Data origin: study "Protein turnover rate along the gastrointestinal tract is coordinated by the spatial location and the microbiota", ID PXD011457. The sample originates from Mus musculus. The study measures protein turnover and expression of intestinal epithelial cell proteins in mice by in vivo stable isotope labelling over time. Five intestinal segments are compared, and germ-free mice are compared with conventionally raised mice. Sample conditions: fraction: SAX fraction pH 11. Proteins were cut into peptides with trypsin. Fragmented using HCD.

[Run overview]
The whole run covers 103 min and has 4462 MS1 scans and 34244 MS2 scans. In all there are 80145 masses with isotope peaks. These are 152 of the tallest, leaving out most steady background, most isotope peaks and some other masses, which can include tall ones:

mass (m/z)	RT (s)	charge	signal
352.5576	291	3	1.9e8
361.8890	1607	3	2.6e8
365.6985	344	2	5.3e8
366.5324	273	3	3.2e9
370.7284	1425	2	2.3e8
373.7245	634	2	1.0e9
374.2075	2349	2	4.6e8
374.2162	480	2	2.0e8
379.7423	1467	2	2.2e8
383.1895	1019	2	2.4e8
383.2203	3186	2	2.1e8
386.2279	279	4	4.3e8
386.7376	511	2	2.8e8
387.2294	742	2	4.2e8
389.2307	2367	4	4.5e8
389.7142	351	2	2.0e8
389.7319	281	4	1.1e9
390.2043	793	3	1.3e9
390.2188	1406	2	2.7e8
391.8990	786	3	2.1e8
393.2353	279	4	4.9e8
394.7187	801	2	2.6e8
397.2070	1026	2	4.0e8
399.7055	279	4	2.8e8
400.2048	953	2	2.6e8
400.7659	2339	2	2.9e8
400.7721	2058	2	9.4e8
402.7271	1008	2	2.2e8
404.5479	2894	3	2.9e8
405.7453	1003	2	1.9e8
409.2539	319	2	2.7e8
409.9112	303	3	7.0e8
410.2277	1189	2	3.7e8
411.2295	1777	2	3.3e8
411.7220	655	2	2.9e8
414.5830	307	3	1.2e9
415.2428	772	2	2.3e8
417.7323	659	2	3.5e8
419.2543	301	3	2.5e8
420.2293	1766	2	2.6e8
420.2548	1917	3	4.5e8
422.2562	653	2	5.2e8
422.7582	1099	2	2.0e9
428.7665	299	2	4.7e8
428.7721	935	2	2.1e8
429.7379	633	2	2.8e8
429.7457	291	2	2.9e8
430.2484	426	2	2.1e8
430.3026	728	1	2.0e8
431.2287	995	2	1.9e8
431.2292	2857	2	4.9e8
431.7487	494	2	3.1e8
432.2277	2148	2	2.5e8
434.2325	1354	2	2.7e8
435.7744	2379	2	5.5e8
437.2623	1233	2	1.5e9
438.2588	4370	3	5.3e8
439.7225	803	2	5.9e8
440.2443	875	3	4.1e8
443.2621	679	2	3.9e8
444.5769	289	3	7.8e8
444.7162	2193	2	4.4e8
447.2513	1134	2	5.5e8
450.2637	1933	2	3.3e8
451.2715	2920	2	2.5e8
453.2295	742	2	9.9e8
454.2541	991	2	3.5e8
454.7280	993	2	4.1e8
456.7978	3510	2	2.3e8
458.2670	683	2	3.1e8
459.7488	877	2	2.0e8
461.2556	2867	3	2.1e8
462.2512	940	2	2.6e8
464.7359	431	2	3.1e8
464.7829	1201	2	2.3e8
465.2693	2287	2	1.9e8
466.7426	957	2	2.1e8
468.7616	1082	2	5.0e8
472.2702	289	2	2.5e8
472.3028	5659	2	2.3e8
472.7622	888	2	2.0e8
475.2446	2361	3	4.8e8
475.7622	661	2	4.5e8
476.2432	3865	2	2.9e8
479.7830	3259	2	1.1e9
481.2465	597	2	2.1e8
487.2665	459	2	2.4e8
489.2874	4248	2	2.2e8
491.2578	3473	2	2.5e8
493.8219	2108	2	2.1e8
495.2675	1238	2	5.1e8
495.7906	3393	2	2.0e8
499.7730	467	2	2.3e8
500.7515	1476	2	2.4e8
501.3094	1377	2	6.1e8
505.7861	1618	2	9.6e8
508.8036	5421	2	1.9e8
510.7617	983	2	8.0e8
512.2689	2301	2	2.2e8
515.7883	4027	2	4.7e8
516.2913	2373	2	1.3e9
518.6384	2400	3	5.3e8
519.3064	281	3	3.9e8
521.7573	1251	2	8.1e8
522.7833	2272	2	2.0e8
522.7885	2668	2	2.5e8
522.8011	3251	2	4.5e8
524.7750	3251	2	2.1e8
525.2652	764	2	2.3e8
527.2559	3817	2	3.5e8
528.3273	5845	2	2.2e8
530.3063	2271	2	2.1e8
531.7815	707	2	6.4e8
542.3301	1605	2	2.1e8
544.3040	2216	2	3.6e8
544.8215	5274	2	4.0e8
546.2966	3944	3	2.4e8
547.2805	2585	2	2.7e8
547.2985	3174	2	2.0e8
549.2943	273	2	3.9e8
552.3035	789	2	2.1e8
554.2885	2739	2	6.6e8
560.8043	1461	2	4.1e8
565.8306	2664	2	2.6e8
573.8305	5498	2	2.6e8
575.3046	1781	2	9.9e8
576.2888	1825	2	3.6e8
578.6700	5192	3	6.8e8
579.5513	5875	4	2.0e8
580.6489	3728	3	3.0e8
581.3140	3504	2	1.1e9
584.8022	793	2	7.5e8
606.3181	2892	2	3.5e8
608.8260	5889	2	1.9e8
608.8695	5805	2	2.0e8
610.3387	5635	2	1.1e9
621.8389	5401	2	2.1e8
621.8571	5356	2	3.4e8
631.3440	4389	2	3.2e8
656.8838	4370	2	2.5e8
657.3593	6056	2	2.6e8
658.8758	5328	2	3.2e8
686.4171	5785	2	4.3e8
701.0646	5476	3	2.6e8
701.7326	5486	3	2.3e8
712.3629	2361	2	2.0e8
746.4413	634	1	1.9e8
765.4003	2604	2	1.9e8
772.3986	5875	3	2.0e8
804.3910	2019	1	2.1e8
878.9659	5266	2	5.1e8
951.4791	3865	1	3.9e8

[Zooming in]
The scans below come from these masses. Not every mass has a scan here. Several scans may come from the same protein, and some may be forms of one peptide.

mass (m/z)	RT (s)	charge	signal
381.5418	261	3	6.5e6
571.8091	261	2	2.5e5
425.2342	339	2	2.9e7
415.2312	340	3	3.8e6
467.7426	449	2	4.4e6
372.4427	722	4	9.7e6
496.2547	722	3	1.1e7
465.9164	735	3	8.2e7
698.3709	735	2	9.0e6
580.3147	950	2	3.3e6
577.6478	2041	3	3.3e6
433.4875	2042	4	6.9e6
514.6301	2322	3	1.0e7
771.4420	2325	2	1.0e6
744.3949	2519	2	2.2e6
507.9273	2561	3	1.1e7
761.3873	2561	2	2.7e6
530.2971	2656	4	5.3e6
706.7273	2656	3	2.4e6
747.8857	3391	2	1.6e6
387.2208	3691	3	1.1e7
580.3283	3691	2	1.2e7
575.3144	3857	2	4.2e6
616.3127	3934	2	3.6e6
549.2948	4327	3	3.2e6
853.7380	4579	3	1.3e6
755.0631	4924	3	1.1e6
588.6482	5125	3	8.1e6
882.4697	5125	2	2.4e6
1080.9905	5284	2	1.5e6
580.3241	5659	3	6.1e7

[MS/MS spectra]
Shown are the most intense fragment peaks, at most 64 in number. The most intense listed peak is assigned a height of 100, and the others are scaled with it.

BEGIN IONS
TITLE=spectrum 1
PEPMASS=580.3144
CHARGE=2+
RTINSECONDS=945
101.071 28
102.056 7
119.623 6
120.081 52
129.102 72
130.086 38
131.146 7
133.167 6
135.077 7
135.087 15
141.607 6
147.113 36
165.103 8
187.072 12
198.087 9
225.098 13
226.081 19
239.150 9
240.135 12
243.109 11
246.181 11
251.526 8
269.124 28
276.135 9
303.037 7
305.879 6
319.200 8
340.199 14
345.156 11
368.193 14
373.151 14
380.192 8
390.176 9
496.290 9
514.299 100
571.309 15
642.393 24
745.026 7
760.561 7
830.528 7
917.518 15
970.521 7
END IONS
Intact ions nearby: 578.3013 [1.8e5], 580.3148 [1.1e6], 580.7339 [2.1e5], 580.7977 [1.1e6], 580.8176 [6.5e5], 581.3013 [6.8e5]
Peaks accounted for: 147.113 -> y1, 246.181 -> y2, 514.299 -> y5, 642.393 -> y6, 917.518 -> y8, 243.109 -> b2, 390.176 -> b3, 129.102 -> y1-H2O, 130.086 -> y1-NH3, 225.098 -> b2-H2O, 226.081 -> b2-NH3, 373.151 -> b3-NH3, 101.071 -> a1, 571.309 -> precursor-H2O++, 269.124 -> int. PGN, 276.135 -> int. FQ, 368.193 -> int. PGNV, 120.081 -> Imm-F
Possible sequences:
- QNFQKPGNVK (prob. 0.99)
Protein: MICOS complex subunit Mic26 (Apoo, Q9DCZ4)

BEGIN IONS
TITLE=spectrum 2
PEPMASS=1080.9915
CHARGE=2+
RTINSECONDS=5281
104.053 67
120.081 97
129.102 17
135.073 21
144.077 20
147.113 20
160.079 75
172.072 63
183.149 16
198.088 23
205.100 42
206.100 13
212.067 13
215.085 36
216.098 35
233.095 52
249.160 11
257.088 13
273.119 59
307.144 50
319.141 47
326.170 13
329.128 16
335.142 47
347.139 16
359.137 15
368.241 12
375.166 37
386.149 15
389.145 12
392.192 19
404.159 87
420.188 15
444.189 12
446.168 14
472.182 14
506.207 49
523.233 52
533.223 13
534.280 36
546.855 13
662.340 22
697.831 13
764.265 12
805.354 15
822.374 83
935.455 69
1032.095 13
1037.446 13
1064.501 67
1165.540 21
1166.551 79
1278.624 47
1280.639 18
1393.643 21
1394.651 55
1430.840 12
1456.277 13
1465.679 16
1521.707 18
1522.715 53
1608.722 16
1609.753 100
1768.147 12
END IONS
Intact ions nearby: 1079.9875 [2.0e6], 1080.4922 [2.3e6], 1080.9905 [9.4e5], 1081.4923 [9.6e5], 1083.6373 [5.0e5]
Peaks accounted for: 147.113 -> y1, 307.144 -> y2, 534.280 -> y4, 662.340 -> y5, 822.374 -> y6, 935.455 -> y7, 1064.501 -> y8, 1165.540 -> y9, 1278.624 -> y10, 1393.643 -> y11, 1521.707 -> y13, 1608.722 -> y14, 233.095 -> b2, 347.139 -> b3, 404.159 -> b4, 129.102 -> y1-H2O, 805.354 -> y6-NH3, 215.085 -> b2-H2O, 329.128 -> b3-H2O, 386.149 -> b4-H2O, 533.223 -> b5-H2O, 205.100 -> a2, 319.141 -> a3, 144.077 -> int. NG-CO, 172.072 -> int. NG, 198.088 -> int. TN-H2O, 216.098 -> int. TN, 273.119 -> int. TNG, 420.188 -> int. TNGF, 104.053 -> Imm-M, 120.081 -> Imm-F, 1166.551 -> y9 13C, 1394.651 -> y11 13C, 1522.715 -> y13 13C
Possible sequences:
- MTNGFSGADLTEIC(cam)QRAC(cam)K via the M+2 peak (prob. 0.99)
Protein: Transitional endoplasmic reticulum ATPase (Vcp, Q01853)

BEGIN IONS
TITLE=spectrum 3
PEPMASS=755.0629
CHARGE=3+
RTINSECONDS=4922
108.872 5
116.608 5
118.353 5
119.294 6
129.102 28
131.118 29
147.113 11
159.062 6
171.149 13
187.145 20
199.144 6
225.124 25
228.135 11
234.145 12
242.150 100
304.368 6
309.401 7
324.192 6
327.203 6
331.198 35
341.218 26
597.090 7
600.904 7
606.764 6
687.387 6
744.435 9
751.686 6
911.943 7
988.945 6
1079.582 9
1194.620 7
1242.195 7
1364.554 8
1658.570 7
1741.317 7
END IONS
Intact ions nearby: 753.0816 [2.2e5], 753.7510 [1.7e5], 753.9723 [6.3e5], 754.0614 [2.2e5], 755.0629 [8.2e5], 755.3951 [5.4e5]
Peaks accounted for: 147.113 -> y1, 234.145 -> y2, 331.198 -> y3, 744.435 -> y7, 1079.582 -> y10, 1194.620 -> y11, 911.943 -> y17++, 242.150 -> b2, 341.218 -> b3, 129.102 -> y1-H2O, 225.124 -> b2-NH3, 324.192 -> b3-NH3, 171.149 -> int. VV-CO, 199.144 -> int. VV, 228.135 -> int. QV, 327.203 -> int. QVV
Possible sequences:
- LQVVLNESNADTYAGRSLPSK via the M+1 peak (prob. 0.90)
Protein: Structural maintenance of chromosomes flexible hinge domain-containing protein 1 (Smchd1, Q6P5D8)

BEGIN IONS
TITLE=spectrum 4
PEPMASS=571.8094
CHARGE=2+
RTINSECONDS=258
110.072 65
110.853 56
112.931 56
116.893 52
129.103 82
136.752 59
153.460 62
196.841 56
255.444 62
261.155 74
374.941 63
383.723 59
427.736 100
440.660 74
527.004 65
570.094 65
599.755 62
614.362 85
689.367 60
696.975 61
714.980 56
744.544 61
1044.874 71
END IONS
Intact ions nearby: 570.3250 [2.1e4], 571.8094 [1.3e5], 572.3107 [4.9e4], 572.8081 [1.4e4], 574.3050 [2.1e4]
Peaks accounted for: 261.155 -> y2, 614.362 -> b5, 129.103 -> y1-H2O, 110.072 -> Imm-H
Possible sequences:
- KRTVEMHNK (prob. 0.90)
Protein: Hexokinase-1 (Hk1, P17710)

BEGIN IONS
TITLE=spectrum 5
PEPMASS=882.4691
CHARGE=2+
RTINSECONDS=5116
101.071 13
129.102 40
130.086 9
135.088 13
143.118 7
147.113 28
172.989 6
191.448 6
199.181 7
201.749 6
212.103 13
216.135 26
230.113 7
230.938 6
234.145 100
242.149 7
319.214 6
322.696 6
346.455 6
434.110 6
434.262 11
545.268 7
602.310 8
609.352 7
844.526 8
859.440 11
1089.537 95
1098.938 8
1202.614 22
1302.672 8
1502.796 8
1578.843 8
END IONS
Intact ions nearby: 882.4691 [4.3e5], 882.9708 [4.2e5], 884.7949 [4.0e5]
Peaks accounted for: 147.113 -> y1, 234.145 -> y2, 434.262 -> y4, 859.440 -> b7, 1089.537 -> b9, 545.268 -> b9++, 1202.614 -> b10, 129.102 -> y1-H2O, 130.086 -> y1-NH3, 216.135 -> y2-H2O, 143.118 -> a2, 212.103 -> int. QT-H2O, 230.113 -> int. QT, 242.149 -> int. LQ, 101.071 -> Imm-Q
Possible sequences:
- GLQERFQTEIQTVSK (prob. 0.90)
Protein: Aspartate--tRNA ligase, cytoplasmic (Dars1, Q922B2)

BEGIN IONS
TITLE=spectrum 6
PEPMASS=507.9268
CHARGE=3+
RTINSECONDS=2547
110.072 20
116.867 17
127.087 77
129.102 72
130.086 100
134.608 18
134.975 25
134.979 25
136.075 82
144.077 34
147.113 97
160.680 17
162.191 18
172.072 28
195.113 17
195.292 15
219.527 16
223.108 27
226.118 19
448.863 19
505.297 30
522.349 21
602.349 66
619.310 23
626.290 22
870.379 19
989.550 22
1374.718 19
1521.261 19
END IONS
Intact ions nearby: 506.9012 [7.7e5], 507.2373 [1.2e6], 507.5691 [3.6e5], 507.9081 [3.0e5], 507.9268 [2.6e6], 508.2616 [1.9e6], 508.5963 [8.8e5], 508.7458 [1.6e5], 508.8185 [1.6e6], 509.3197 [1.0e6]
Peaks accounted for: 147.113 -> y1, 505.297 -> y5, 602.349 -> y6, 619.310 -> y11++, 172.072 -> b2, 129.102 -> y1-H2O, 130.086 -> y1-NH3, 626.290 -> b6-NH3, 144.077 -> a2, 136.075 -> Imm-Y
Possible sequences:
- NGLSRDYNPTASVK (prob. 0.90)
Protein: Hexokinase-1 (Hk1, P17710)

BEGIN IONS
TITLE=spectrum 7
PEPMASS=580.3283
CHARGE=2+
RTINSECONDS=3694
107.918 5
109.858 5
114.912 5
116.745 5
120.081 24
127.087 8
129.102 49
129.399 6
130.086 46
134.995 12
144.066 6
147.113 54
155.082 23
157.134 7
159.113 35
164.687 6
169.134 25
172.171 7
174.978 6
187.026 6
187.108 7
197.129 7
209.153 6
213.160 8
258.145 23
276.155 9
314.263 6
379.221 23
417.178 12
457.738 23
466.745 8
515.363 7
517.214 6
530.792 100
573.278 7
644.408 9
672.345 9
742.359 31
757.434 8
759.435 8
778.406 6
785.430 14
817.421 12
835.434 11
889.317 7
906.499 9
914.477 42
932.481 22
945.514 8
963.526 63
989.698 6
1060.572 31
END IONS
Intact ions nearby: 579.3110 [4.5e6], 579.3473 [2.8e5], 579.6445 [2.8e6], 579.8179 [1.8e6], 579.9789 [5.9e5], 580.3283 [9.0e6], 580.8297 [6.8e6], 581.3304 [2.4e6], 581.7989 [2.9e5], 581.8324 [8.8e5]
Peaks accounted for: 147.113 -> y1, 276.155 -> y2, 644.408 -> y5, 759.435 -> y6, 906.499 -> y7, 963.526 -> y8, 1060.572 -> y9, 530.792 -> y9++, 197.129 -> b2, 672.345 -> b6, 129.102 -> y1-H2O, 130.086 -> y1-NH3, 258.145 -> y2-H2O, 945.514 -> y8-H2O, 169.134 -> a2, 127.087 -> int. PG-CO, 155.082 -> int. PG, 213.160 -> int. VL, 417.178 -> int. PGFD, 573.278 -> int. PGFDR, 120.081 -> Imm-F
Possible sequences:
- VPGFDRVLEK (prob. 0.99)
Protein: Acyl-coenzyme A thioesterase 13 (Acot13, Q9CQR4)

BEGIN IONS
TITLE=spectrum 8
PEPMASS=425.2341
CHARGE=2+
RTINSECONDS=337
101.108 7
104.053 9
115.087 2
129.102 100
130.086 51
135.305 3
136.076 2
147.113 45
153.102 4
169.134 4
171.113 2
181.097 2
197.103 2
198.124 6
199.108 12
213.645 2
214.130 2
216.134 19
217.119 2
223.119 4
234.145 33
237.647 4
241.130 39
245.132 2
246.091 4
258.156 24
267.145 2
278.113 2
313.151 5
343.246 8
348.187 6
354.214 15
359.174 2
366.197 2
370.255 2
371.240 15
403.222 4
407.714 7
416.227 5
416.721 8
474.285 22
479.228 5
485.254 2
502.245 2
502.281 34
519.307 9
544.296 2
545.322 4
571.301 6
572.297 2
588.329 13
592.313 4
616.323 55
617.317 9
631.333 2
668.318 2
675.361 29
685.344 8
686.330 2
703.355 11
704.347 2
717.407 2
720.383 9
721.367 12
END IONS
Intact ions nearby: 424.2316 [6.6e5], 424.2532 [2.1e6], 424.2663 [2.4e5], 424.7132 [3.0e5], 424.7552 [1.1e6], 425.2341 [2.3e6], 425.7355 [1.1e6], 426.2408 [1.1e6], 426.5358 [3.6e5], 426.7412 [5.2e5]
Peaks accounted for: 147.113 -> y1, 234.145 -> y2, 348.187 -> y3, 479.228 -> y4, 592.313 -> y5, 258.156 -> b2, 371.240 -> b3, 502.281 -> b4, 616.323 -> b5, 703.355 -> b6, 129.102 -> y1-H2O, 130.086 -> y1-NH3, 216.134 -> y2-H2O, 217.119 -> y2-NH3, 366.197 -> y6-NH3++, 241.130 -> b2-NH3, 354.214 -> b3-NH3, 485.254 -> b4-NH3, 685.344 -> b6-H2O, 686.330 -> b6-NH3, 343.246 -> a3, 474.285 -> a4, 588.329 -> a5, 675.361 -> a6, 416.227 -> precursor-H2O++, 416.721 -> precursor-NH3++, 245.132 -> int. LM, 246.091 -> int. MN, 359.174 -> int. LMN, 101.108 -> Imm-K, 104.053 -> Imm-M
Possible sequences:
- TRLMNSK (prob. 0.99)
Protein: Mitochondrial dicarboxylate carrier (Slc25a10, Q9QZD8)

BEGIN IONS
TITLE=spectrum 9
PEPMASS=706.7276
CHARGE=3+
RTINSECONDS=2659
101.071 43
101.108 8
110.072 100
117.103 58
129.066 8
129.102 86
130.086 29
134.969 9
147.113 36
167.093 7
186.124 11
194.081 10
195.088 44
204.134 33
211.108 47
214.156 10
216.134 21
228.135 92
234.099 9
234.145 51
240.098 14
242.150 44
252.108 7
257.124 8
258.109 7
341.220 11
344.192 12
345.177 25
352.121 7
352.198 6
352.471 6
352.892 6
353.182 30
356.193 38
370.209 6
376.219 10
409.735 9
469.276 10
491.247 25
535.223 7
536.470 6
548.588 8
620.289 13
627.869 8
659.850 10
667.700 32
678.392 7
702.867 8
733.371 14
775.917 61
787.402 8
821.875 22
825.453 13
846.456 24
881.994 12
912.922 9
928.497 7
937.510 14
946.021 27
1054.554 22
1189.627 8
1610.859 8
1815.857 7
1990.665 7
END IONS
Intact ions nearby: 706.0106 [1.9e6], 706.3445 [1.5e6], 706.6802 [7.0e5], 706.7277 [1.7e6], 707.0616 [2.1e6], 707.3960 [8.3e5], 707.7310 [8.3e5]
Peaks accounted for: 147.113 -> y1, 234.145 -> y2, 491.247 -> y4, 620.289 -> y5, 733.371 -> y6, 846.456 -> y7, 1054.554 -> y9, 775.917 -> y13++, 825.453 -> y14++, 881.994 -> y15++, 946.021 -> y16++, 228.135 -> b2, 356.193 -> b3, 469.276 -> b4, 129.102 -> y1-H2O, 130.086 -> y1-NH3, 216.134 -> y2-H2O, 344.192 -> y3-H2O, 345.177 -> y3-NH3, 937.510 -> y16-NH3++, 211.108 -> b2-NH3, 214.156 -> int. QL-CO, 240.098 -> int. EQ-H2O, 242.150 -> int. QL, 257.124 -> int. QQ, 258.109 -> int. EQ, 341.220 -> int. QLV, 370.209 -> int. QQL, 101.071 -> Imm-Q, 101.108 -> Imm-K, 110.072 -> Imm-H
Possible sequences:
- VQQLVPKRDHALLEEQSK (prob. 0.99)
Protein: Alpha-actinin-4 (Actn4, P57780)

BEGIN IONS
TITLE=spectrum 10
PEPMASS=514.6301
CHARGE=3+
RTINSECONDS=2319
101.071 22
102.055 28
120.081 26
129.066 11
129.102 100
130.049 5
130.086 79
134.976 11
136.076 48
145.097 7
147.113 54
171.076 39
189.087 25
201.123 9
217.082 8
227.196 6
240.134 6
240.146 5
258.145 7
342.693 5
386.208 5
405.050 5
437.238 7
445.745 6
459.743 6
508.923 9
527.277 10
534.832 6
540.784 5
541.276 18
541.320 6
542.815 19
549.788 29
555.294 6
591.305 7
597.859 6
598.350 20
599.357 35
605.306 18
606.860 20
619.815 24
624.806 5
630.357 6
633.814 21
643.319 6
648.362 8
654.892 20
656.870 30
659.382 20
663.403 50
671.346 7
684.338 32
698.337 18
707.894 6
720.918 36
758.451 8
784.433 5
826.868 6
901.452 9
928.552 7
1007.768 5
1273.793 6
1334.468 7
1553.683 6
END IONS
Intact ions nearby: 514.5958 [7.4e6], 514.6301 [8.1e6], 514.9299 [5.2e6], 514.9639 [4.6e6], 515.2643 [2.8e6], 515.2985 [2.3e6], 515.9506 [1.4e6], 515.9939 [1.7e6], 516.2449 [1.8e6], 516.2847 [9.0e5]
Peaks accounted for: 147.113 -> y1, 659.382 -> y5, 758.451 -> y6, 928.552 -> y8, 606.860 -> y10++, 663.403 -> y11++, 720.918 -> y12++, 217.082 -> b2, 671.346 -> b6, 784.433 -> b7, 129.102 -> y1-H2O, 130.086 -> y1-NH3, 258.145 -> y2-H2O, 597.859 -> y10-H2O++, 598.350 -> y10-NH3++, 654.892 -> y11-NH3++, 189.087 -> a2, 101.071 -> Imm-Q, 102.055 -> Imm-E
Possible sequences:
- TDIQRGLVLRNEK (prob. 0.99)
Protein: ATP-dependent 6-phosphofructokinase, liver type (Pfkl, P12382)

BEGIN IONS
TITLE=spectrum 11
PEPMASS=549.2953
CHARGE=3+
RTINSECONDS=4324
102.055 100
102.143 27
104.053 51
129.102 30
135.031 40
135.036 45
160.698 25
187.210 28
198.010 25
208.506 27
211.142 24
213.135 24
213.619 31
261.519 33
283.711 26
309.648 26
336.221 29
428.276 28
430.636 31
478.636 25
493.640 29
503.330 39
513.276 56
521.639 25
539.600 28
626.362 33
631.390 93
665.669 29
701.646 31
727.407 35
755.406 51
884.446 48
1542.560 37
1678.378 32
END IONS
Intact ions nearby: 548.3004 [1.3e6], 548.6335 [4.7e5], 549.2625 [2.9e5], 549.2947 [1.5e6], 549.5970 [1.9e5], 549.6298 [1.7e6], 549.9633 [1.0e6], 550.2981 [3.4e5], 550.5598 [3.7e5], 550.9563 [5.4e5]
Peaks accounted for: 503.330 -> y4, 631.390 -> y5, 513.276 -> b4, 626.362 -> b5, 755.406 -> b6, 884.446 -> b7, 129.102 -> y1-H2O, 727.407 -> a6, 102.055 -> Imm-E, 104.053 -> Imm-M
Possible sequences:
- NRELLEEMQSLRK (prob. 0.99)
Protein: Serine/threonine-protein kinase MRCK beta (Cdc42bpb, Q7TT50)

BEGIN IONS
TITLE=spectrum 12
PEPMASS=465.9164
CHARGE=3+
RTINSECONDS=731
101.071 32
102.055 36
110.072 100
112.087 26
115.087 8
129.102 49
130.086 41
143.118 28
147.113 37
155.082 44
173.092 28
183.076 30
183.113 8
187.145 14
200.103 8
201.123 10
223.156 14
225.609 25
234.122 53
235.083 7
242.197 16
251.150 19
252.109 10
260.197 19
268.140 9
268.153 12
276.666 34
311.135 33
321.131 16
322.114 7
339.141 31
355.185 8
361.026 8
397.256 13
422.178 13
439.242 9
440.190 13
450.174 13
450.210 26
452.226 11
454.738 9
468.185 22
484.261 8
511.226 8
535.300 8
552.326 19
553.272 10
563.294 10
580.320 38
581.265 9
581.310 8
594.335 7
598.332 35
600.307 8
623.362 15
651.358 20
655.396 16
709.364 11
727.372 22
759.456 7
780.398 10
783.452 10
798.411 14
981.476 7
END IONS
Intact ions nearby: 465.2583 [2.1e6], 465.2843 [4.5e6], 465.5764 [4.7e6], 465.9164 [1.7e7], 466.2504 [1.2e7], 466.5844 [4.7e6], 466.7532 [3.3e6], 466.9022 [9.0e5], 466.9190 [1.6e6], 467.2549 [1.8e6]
Peaks accounted for: 147.113 -> y1, 260.197 -> y2, 397.256 -> y3, 727.372 -> y6, 598.332 -> b5, 798.411 -> b7, 129.102 -> y1-H2O, 130.086 -> y1-NH3, 709.364 -> y6-H2O, 355.185 -> y6-H2O++, 183.076 -> b2-H2O, 311.135 -> b3-H2O, 234.122 -> b4-H2O++, 580.320 -> b5-H2O, 581.310 -> b5-NH3, 651.358 -> b6-H2O, 780.398 -> b7-H2O, 981.476 -> b9-H2O, 102.055 -> a1, 173.092 -> a2, 200.103 -> int. AQ, 223.156 -> int. HI-CO, 251.150 -> int. HI, 252.109 -> int. NH, 321.131 -> int. SNH-H2O, 339.141 -> int. SNH, 452.226 -> int. SNHI, 468.185 -> int. ESNH, 101.071 -> Imm-Q, 110.072 -> Imm-H, 112.087 -> Imm-R-NH3
Possible sequences:
- EAQRIAESNHIK (prob. 0.99)
Protein: Alpha-actinin-4 (Actn4, P57780)

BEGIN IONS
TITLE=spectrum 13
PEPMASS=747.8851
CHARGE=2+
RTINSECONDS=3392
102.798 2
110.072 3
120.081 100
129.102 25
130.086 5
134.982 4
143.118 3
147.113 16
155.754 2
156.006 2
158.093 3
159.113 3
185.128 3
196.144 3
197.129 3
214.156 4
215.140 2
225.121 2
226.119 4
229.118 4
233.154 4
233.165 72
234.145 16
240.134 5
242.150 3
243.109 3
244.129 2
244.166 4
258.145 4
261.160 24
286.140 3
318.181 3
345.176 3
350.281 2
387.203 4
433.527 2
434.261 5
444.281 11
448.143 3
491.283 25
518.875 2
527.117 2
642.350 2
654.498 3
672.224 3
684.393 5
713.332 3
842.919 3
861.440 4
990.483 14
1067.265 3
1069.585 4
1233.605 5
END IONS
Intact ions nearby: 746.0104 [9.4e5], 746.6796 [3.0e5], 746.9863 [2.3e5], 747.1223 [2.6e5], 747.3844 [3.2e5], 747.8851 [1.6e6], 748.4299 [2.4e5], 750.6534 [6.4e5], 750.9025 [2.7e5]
Peaks accounted for: -
Possible sequences: unknown

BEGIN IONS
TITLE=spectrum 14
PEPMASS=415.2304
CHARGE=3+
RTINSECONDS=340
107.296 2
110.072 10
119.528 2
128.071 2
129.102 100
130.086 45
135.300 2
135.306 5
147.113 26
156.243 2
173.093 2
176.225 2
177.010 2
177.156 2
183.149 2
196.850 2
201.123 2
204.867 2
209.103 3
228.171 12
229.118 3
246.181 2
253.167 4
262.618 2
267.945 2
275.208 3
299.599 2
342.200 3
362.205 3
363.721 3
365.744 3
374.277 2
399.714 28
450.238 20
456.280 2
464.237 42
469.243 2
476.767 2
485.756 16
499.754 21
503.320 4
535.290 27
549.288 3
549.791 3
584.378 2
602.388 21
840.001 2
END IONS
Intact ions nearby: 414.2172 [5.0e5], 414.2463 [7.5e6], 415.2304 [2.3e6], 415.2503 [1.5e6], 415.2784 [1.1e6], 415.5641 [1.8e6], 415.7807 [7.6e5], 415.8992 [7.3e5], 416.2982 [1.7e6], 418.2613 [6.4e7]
Peaks accounted for: 147.113 -> y1, 246.181 -> y2, 342.200 -> b5++, 399.714 -> b6++, 464.237 -> b7++, 499.754 -> b8++, 549.288 -> b9++, 129.102 -> y1-H2O, 130.086 -> y1-NH3, 228.171 -> y2-H2O, 253.167 -> b2-NH3, 549.791 -> b9++ 13C
Possible sequences:
- IRQERDEAVK (prob. 0.99)
Protein: Shootin-1 (Shtn1, Q8K2Q9)

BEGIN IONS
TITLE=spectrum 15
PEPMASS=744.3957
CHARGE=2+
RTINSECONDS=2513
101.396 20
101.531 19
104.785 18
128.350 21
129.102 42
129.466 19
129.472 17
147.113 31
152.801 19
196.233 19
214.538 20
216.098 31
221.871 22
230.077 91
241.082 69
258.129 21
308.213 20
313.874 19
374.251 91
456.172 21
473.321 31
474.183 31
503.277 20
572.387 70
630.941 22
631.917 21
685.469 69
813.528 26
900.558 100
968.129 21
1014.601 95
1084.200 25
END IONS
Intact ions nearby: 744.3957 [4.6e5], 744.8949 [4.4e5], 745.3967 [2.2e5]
Peaks accounted for: 147.113 -> y1, 374.251 -> y3, 473.321 -> y4, 572.387 -> y5, 685.469 -> y6, 813.528 -> y7, 900.558 -> y8, 1014.601 -> y9, 474.183 -> b4, 129.102 -> y1-H2O, 241.082 -> b2-H2O, 456.172 -> b4-H2O, 216.098 -> int. NT, 230.077 -> int. DN
Possible sequences:
- (ac)-TDNTNSQLVVRAK (prob. 0.99)
Protein: Rho guanine nucleotide exchange factor 7 (Arhgef7, Q9ES28)

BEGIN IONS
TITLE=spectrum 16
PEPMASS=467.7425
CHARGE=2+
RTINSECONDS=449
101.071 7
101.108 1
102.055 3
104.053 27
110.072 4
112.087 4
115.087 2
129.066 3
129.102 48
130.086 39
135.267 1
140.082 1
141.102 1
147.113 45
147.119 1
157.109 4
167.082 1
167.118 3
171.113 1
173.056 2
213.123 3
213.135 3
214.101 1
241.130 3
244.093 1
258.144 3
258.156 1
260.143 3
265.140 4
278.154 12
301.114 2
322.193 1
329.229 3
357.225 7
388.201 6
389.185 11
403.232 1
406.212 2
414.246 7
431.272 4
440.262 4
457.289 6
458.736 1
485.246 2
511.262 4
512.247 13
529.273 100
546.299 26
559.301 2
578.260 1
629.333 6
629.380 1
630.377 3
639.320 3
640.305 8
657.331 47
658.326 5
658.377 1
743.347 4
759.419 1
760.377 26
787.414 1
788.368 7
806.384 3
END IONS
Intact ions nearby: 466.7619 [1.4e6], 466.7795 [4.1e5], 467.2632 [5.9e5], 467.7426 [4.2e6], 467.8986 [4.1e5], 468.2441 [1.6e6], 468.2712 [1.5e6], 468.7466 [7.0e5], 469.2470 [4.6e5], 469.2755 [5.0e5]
Peaks accounted for: 147.113 -> y1, 278.154 -> y2, 406.212 -> y3, 578.260 -> y5, 258.156 -> b2, 357.225 -> b3, 414.246 -> b4, 529.273 -> b5, 265.140 -> b5++, 657.331 -> b6, 788.368 -> b7, 129.102 -> y1-H2O, 130.086 -> y1-NH3, 260.143 -> y2-H2O, 388.201 -> y3-H2O, 389.185 -> y3-NH3, 241.130 -> b2-NH3, 511.262 -> b5-H2O, 512.247 -> b5-NH3, 639.320 -> b6-H2O, 640.305 -> b6-NH3, 329.229 -> a3, 629.333 -> a6, 760.377 -> a7, 458.736 -> precursor-H2O++, 173.056 -> int. GD, 244.093 -> int. DQ, 258.144 -> int. TVG, 301.114 -> int. GDQ, 101.071 -> Imm-Q, 101.108 -> Imm-K, 104.053 -> Imm-M, 112.087 -> Imm-R-NH3
Possible sequences:
- RTVGDQMK (prob. 0.99)
Protein: Pre-mRNA-processing factor 6 (Prpf6, Q91YR7)

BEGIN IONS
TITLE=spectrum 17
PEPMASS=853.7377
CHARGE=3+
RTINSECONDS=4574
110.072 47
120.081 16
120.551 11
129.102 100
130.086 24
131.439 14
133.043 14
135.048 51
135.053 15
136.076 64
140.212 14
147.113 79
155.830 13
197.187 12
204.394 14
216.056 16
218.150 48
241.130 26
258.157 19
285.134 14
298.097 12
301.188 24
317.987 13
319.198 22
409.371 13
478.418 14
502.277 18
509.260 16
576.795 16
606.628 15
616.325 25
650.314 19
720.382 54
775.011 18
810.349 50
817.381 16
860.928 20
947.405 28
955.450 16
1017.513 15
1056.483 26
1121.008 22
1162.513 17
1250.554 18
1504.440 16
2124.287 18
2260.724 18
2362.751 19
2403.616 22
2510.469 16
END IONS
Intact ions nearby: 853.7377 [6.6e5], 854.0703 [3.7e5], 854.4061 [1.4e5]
Peaks accounted for: 147.113 -> y1, 218.150 -> y2, 319.198 -> y3, 650.314 -> y6, 810.349 -> y7, 947.405 -> y8, 1250.554 -> y11, 258.157 -> b2, 502.277 -> b4, 616.325 -> b5, 1017.513 -> b9, 509.260 -> b9++, 129.102 -> y1-H2O, 130.086 -> y1-NH3, 301.188 -> y3-H2O, 241.130 -> b2-NH3, 1162.513 -> b20-NH3++, 285.134 -> int. FH, 298.097 -> int. HC(cam), 110.072 -> Imm-H, 120.081 -> Imm-F, 133.043 -> Imm-C(cam), 136.076 -> Imm-Y
Possible sequences:
- TRLMNSKGEYQGVFHC(cam)AMETAK via the M+1 peak (prob. 0.98)
Protein: Mitochondrial dicarboxylate carrier (Slc25a10, Q9QZD8)

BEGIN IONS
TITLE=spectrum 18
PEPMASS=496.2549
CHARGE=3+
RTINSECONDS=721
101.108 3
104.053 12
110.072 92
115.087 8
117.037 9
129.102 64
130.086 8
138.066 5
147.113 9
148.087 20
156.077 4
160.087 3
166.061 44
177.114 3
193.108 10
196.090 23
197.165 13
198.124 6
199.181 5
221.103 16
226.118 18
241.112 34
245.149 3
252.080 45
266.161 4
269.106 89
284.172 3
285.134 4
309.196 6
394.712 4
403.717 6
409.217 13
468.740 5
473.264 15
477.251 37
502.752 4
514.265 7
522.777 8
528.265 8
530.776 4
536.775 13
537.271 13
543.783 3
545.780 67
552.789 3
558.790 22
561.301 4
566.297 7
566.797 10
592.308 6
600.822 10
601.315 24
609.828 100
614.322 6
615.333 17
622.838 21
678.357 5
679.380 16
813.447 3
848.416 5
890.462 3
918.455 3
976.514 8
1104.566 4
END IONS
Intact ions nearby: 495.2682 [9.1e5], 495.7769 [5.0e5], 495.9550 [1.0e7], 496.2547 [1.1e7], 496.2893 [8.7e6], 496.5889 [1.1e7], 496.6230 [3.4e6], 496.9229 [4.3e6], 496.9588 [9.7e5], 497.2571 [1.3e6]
Peaks accounted for: 147.113 -> y1, 284.172 -> y2, 561.301 -> y8++, 609.828 -> y9++, 678.357 -> y10++, 269.106 -> b2, 129.102 -> y1-H2O, 130.086 -> y1-NH3, 266.161 -> y2-H2O, 813.447 -> y6-NH3, 976.514 -> y7-NH3, 1104.566 -> y8-NH3, 552.789 -> y8-NH3++, 600.822 -> y9-H2O++, 601.315 -> y9-NH3++, 241.112 -> a2, 101.108 -> Imm-K, 104.053 -> Imm-M, 110.072 -> Imm-H
Possible sequences:
- MHPQYSRRFHK (prob. 0.99)
Protein: Hexokinase-1 (Hk1, P17710)

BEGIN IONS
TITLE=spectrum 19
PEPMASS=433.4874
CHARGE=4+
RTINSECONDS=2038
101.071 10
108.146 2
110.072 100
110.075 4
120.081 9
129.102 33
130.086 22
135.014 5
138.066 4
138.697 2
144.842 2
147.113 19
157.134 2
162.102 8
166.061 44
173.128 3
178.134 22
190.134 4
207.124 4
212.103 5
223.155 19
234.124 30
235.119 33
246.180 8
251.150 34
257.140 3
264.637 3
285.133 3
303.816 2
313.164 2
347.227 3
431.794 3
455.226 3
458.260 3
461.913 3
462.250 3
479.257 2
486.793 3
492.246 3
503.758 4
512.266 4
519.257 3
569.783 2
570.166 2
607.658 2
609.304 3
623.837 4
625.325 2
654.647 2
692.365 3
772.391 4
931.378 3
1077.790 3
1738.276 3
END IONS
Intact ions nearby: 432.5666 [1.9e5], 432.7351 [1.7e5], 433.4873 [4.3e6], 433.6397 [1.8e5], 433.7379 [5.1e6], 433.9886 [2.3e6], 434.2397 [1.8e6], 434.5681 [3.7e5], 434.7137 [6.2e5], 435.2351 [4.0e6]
Peaks accounted for: 147.113 -> y1, 246.180 -> y2, 347.227 -> y3, 623.837 -> y10++, 692.365 -> y11++, 461.913 -> y11+++, 251.150 -> b2, 129.102 -> y1-H2O, 130.086 -> y1-NH3, 458.260 -> y4-NH3, 223.155 -> a2, 207.124 -> int. HP-CO, 235.119 -> int. HP, 257.140 -> int. HF-CO, 285.133 -> int. HF, 101.071 -> Imm-Q, 110.072 -> Imm-H, 120.081 -> Imm-F, 462.250 -> y11+++ 13C
Possible sequences:
- LHPHFSRIMHQTVK (prob. 0.90)
Protein: Hexokinase-1 (Hk1, P17710)

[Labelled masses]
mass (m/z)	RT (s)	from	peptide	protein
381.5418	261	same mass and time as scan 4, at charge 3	KRTVEMHNK	Hk1
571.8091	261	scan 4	KRTVEMHNK	Hk1
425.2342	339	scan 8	TRLMNSK	Slc25a10
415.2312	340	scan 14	IRQERDEAVK	Shtn1
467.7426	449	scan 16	RTVGDQMK	Prpf6
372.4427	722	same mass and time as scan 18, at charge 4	MHPQYSRRFHK	Hk1
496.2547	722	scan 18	MHPQYSRRFHK	Hk1
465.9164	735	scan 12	EAQRIAESNHIK	Actn4
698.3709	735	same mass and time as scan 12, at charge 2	EAQRIAESNHIK	Actn4
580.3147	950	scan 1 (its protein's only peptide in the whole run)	QNFQKPGNVK	Apoo (rests on one peptide)
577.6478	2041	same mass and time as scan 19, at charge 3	LHPHFSRIMHQTVK	Hk1
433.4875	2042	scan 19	LHPHFSRIMHQTVK	Hk1
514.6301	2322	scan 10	TDIQRGLVLRNEK	Pfkl
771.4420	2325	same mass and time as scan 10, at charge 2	TDIQRGLVLRNEK	Pfkl
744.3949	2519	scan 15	(ac)-TDNTNSQLVVRAK	Arhgef7
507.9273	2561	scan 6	NGLSRDYNPTASVK	Hk1
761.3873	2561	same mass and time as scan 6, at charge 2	NGLSRDYNPTASVK	Hk1
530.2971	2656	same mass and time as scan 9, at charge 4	VQQLVPKRDHALLEEQSK	Actn4
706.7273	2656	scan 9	VQQLVPKRDHALLEEQSK	Actn4
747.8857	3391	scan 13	not assigned	-
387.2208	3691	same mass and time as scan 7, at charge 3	VPGFDRVLEK	Acot13
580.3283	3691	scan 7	VPGFDRVLEK	Acot13
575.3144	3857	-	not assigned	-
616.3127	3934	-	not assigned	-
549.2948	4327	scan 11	NRELLEEMQSLRK	Cdc42bpb
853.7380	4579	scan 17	TRLMNSKGEYQGVFHC(cam)AMETAK via the M+1 peak	Slc25a10
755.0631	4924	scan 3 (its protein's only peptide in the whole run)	LQVVLNESNADTYAGRSLPSK via the M+1 peak	Smchd1 (rests on one peptide)
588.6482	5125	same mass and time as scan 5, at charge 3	GLQERFQTEIQTVSK	Dars1
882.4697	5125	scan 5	GLQERFQTEIQTVSK	Dars1
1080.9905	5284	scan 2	MTNGFSGADLTEIC(cam)QRAC(cam)K via the M+2 peak	Vcp
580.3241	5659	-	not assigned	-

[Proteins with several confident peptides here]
- Scans 4, 6, 18 and 19: 4 peptides of Hexokinase-1 (Hk1, P17710). These scans cover residues 105-118, 475-485, 606-614 and 923-936 of its 974 residues.
- Scans 8 and 17: 2 peptides of Mitochondrial dicarboxylate carrier (Slc25a10, Q9QZD8). These scans cover residues 224-245 of its 287 residues.
- Scans 9 and 12: 2 peptides of Alpha-actinin-4 (Actn4, P57780). These scans cover residues 594-605 and 627-644 of its 912 residues.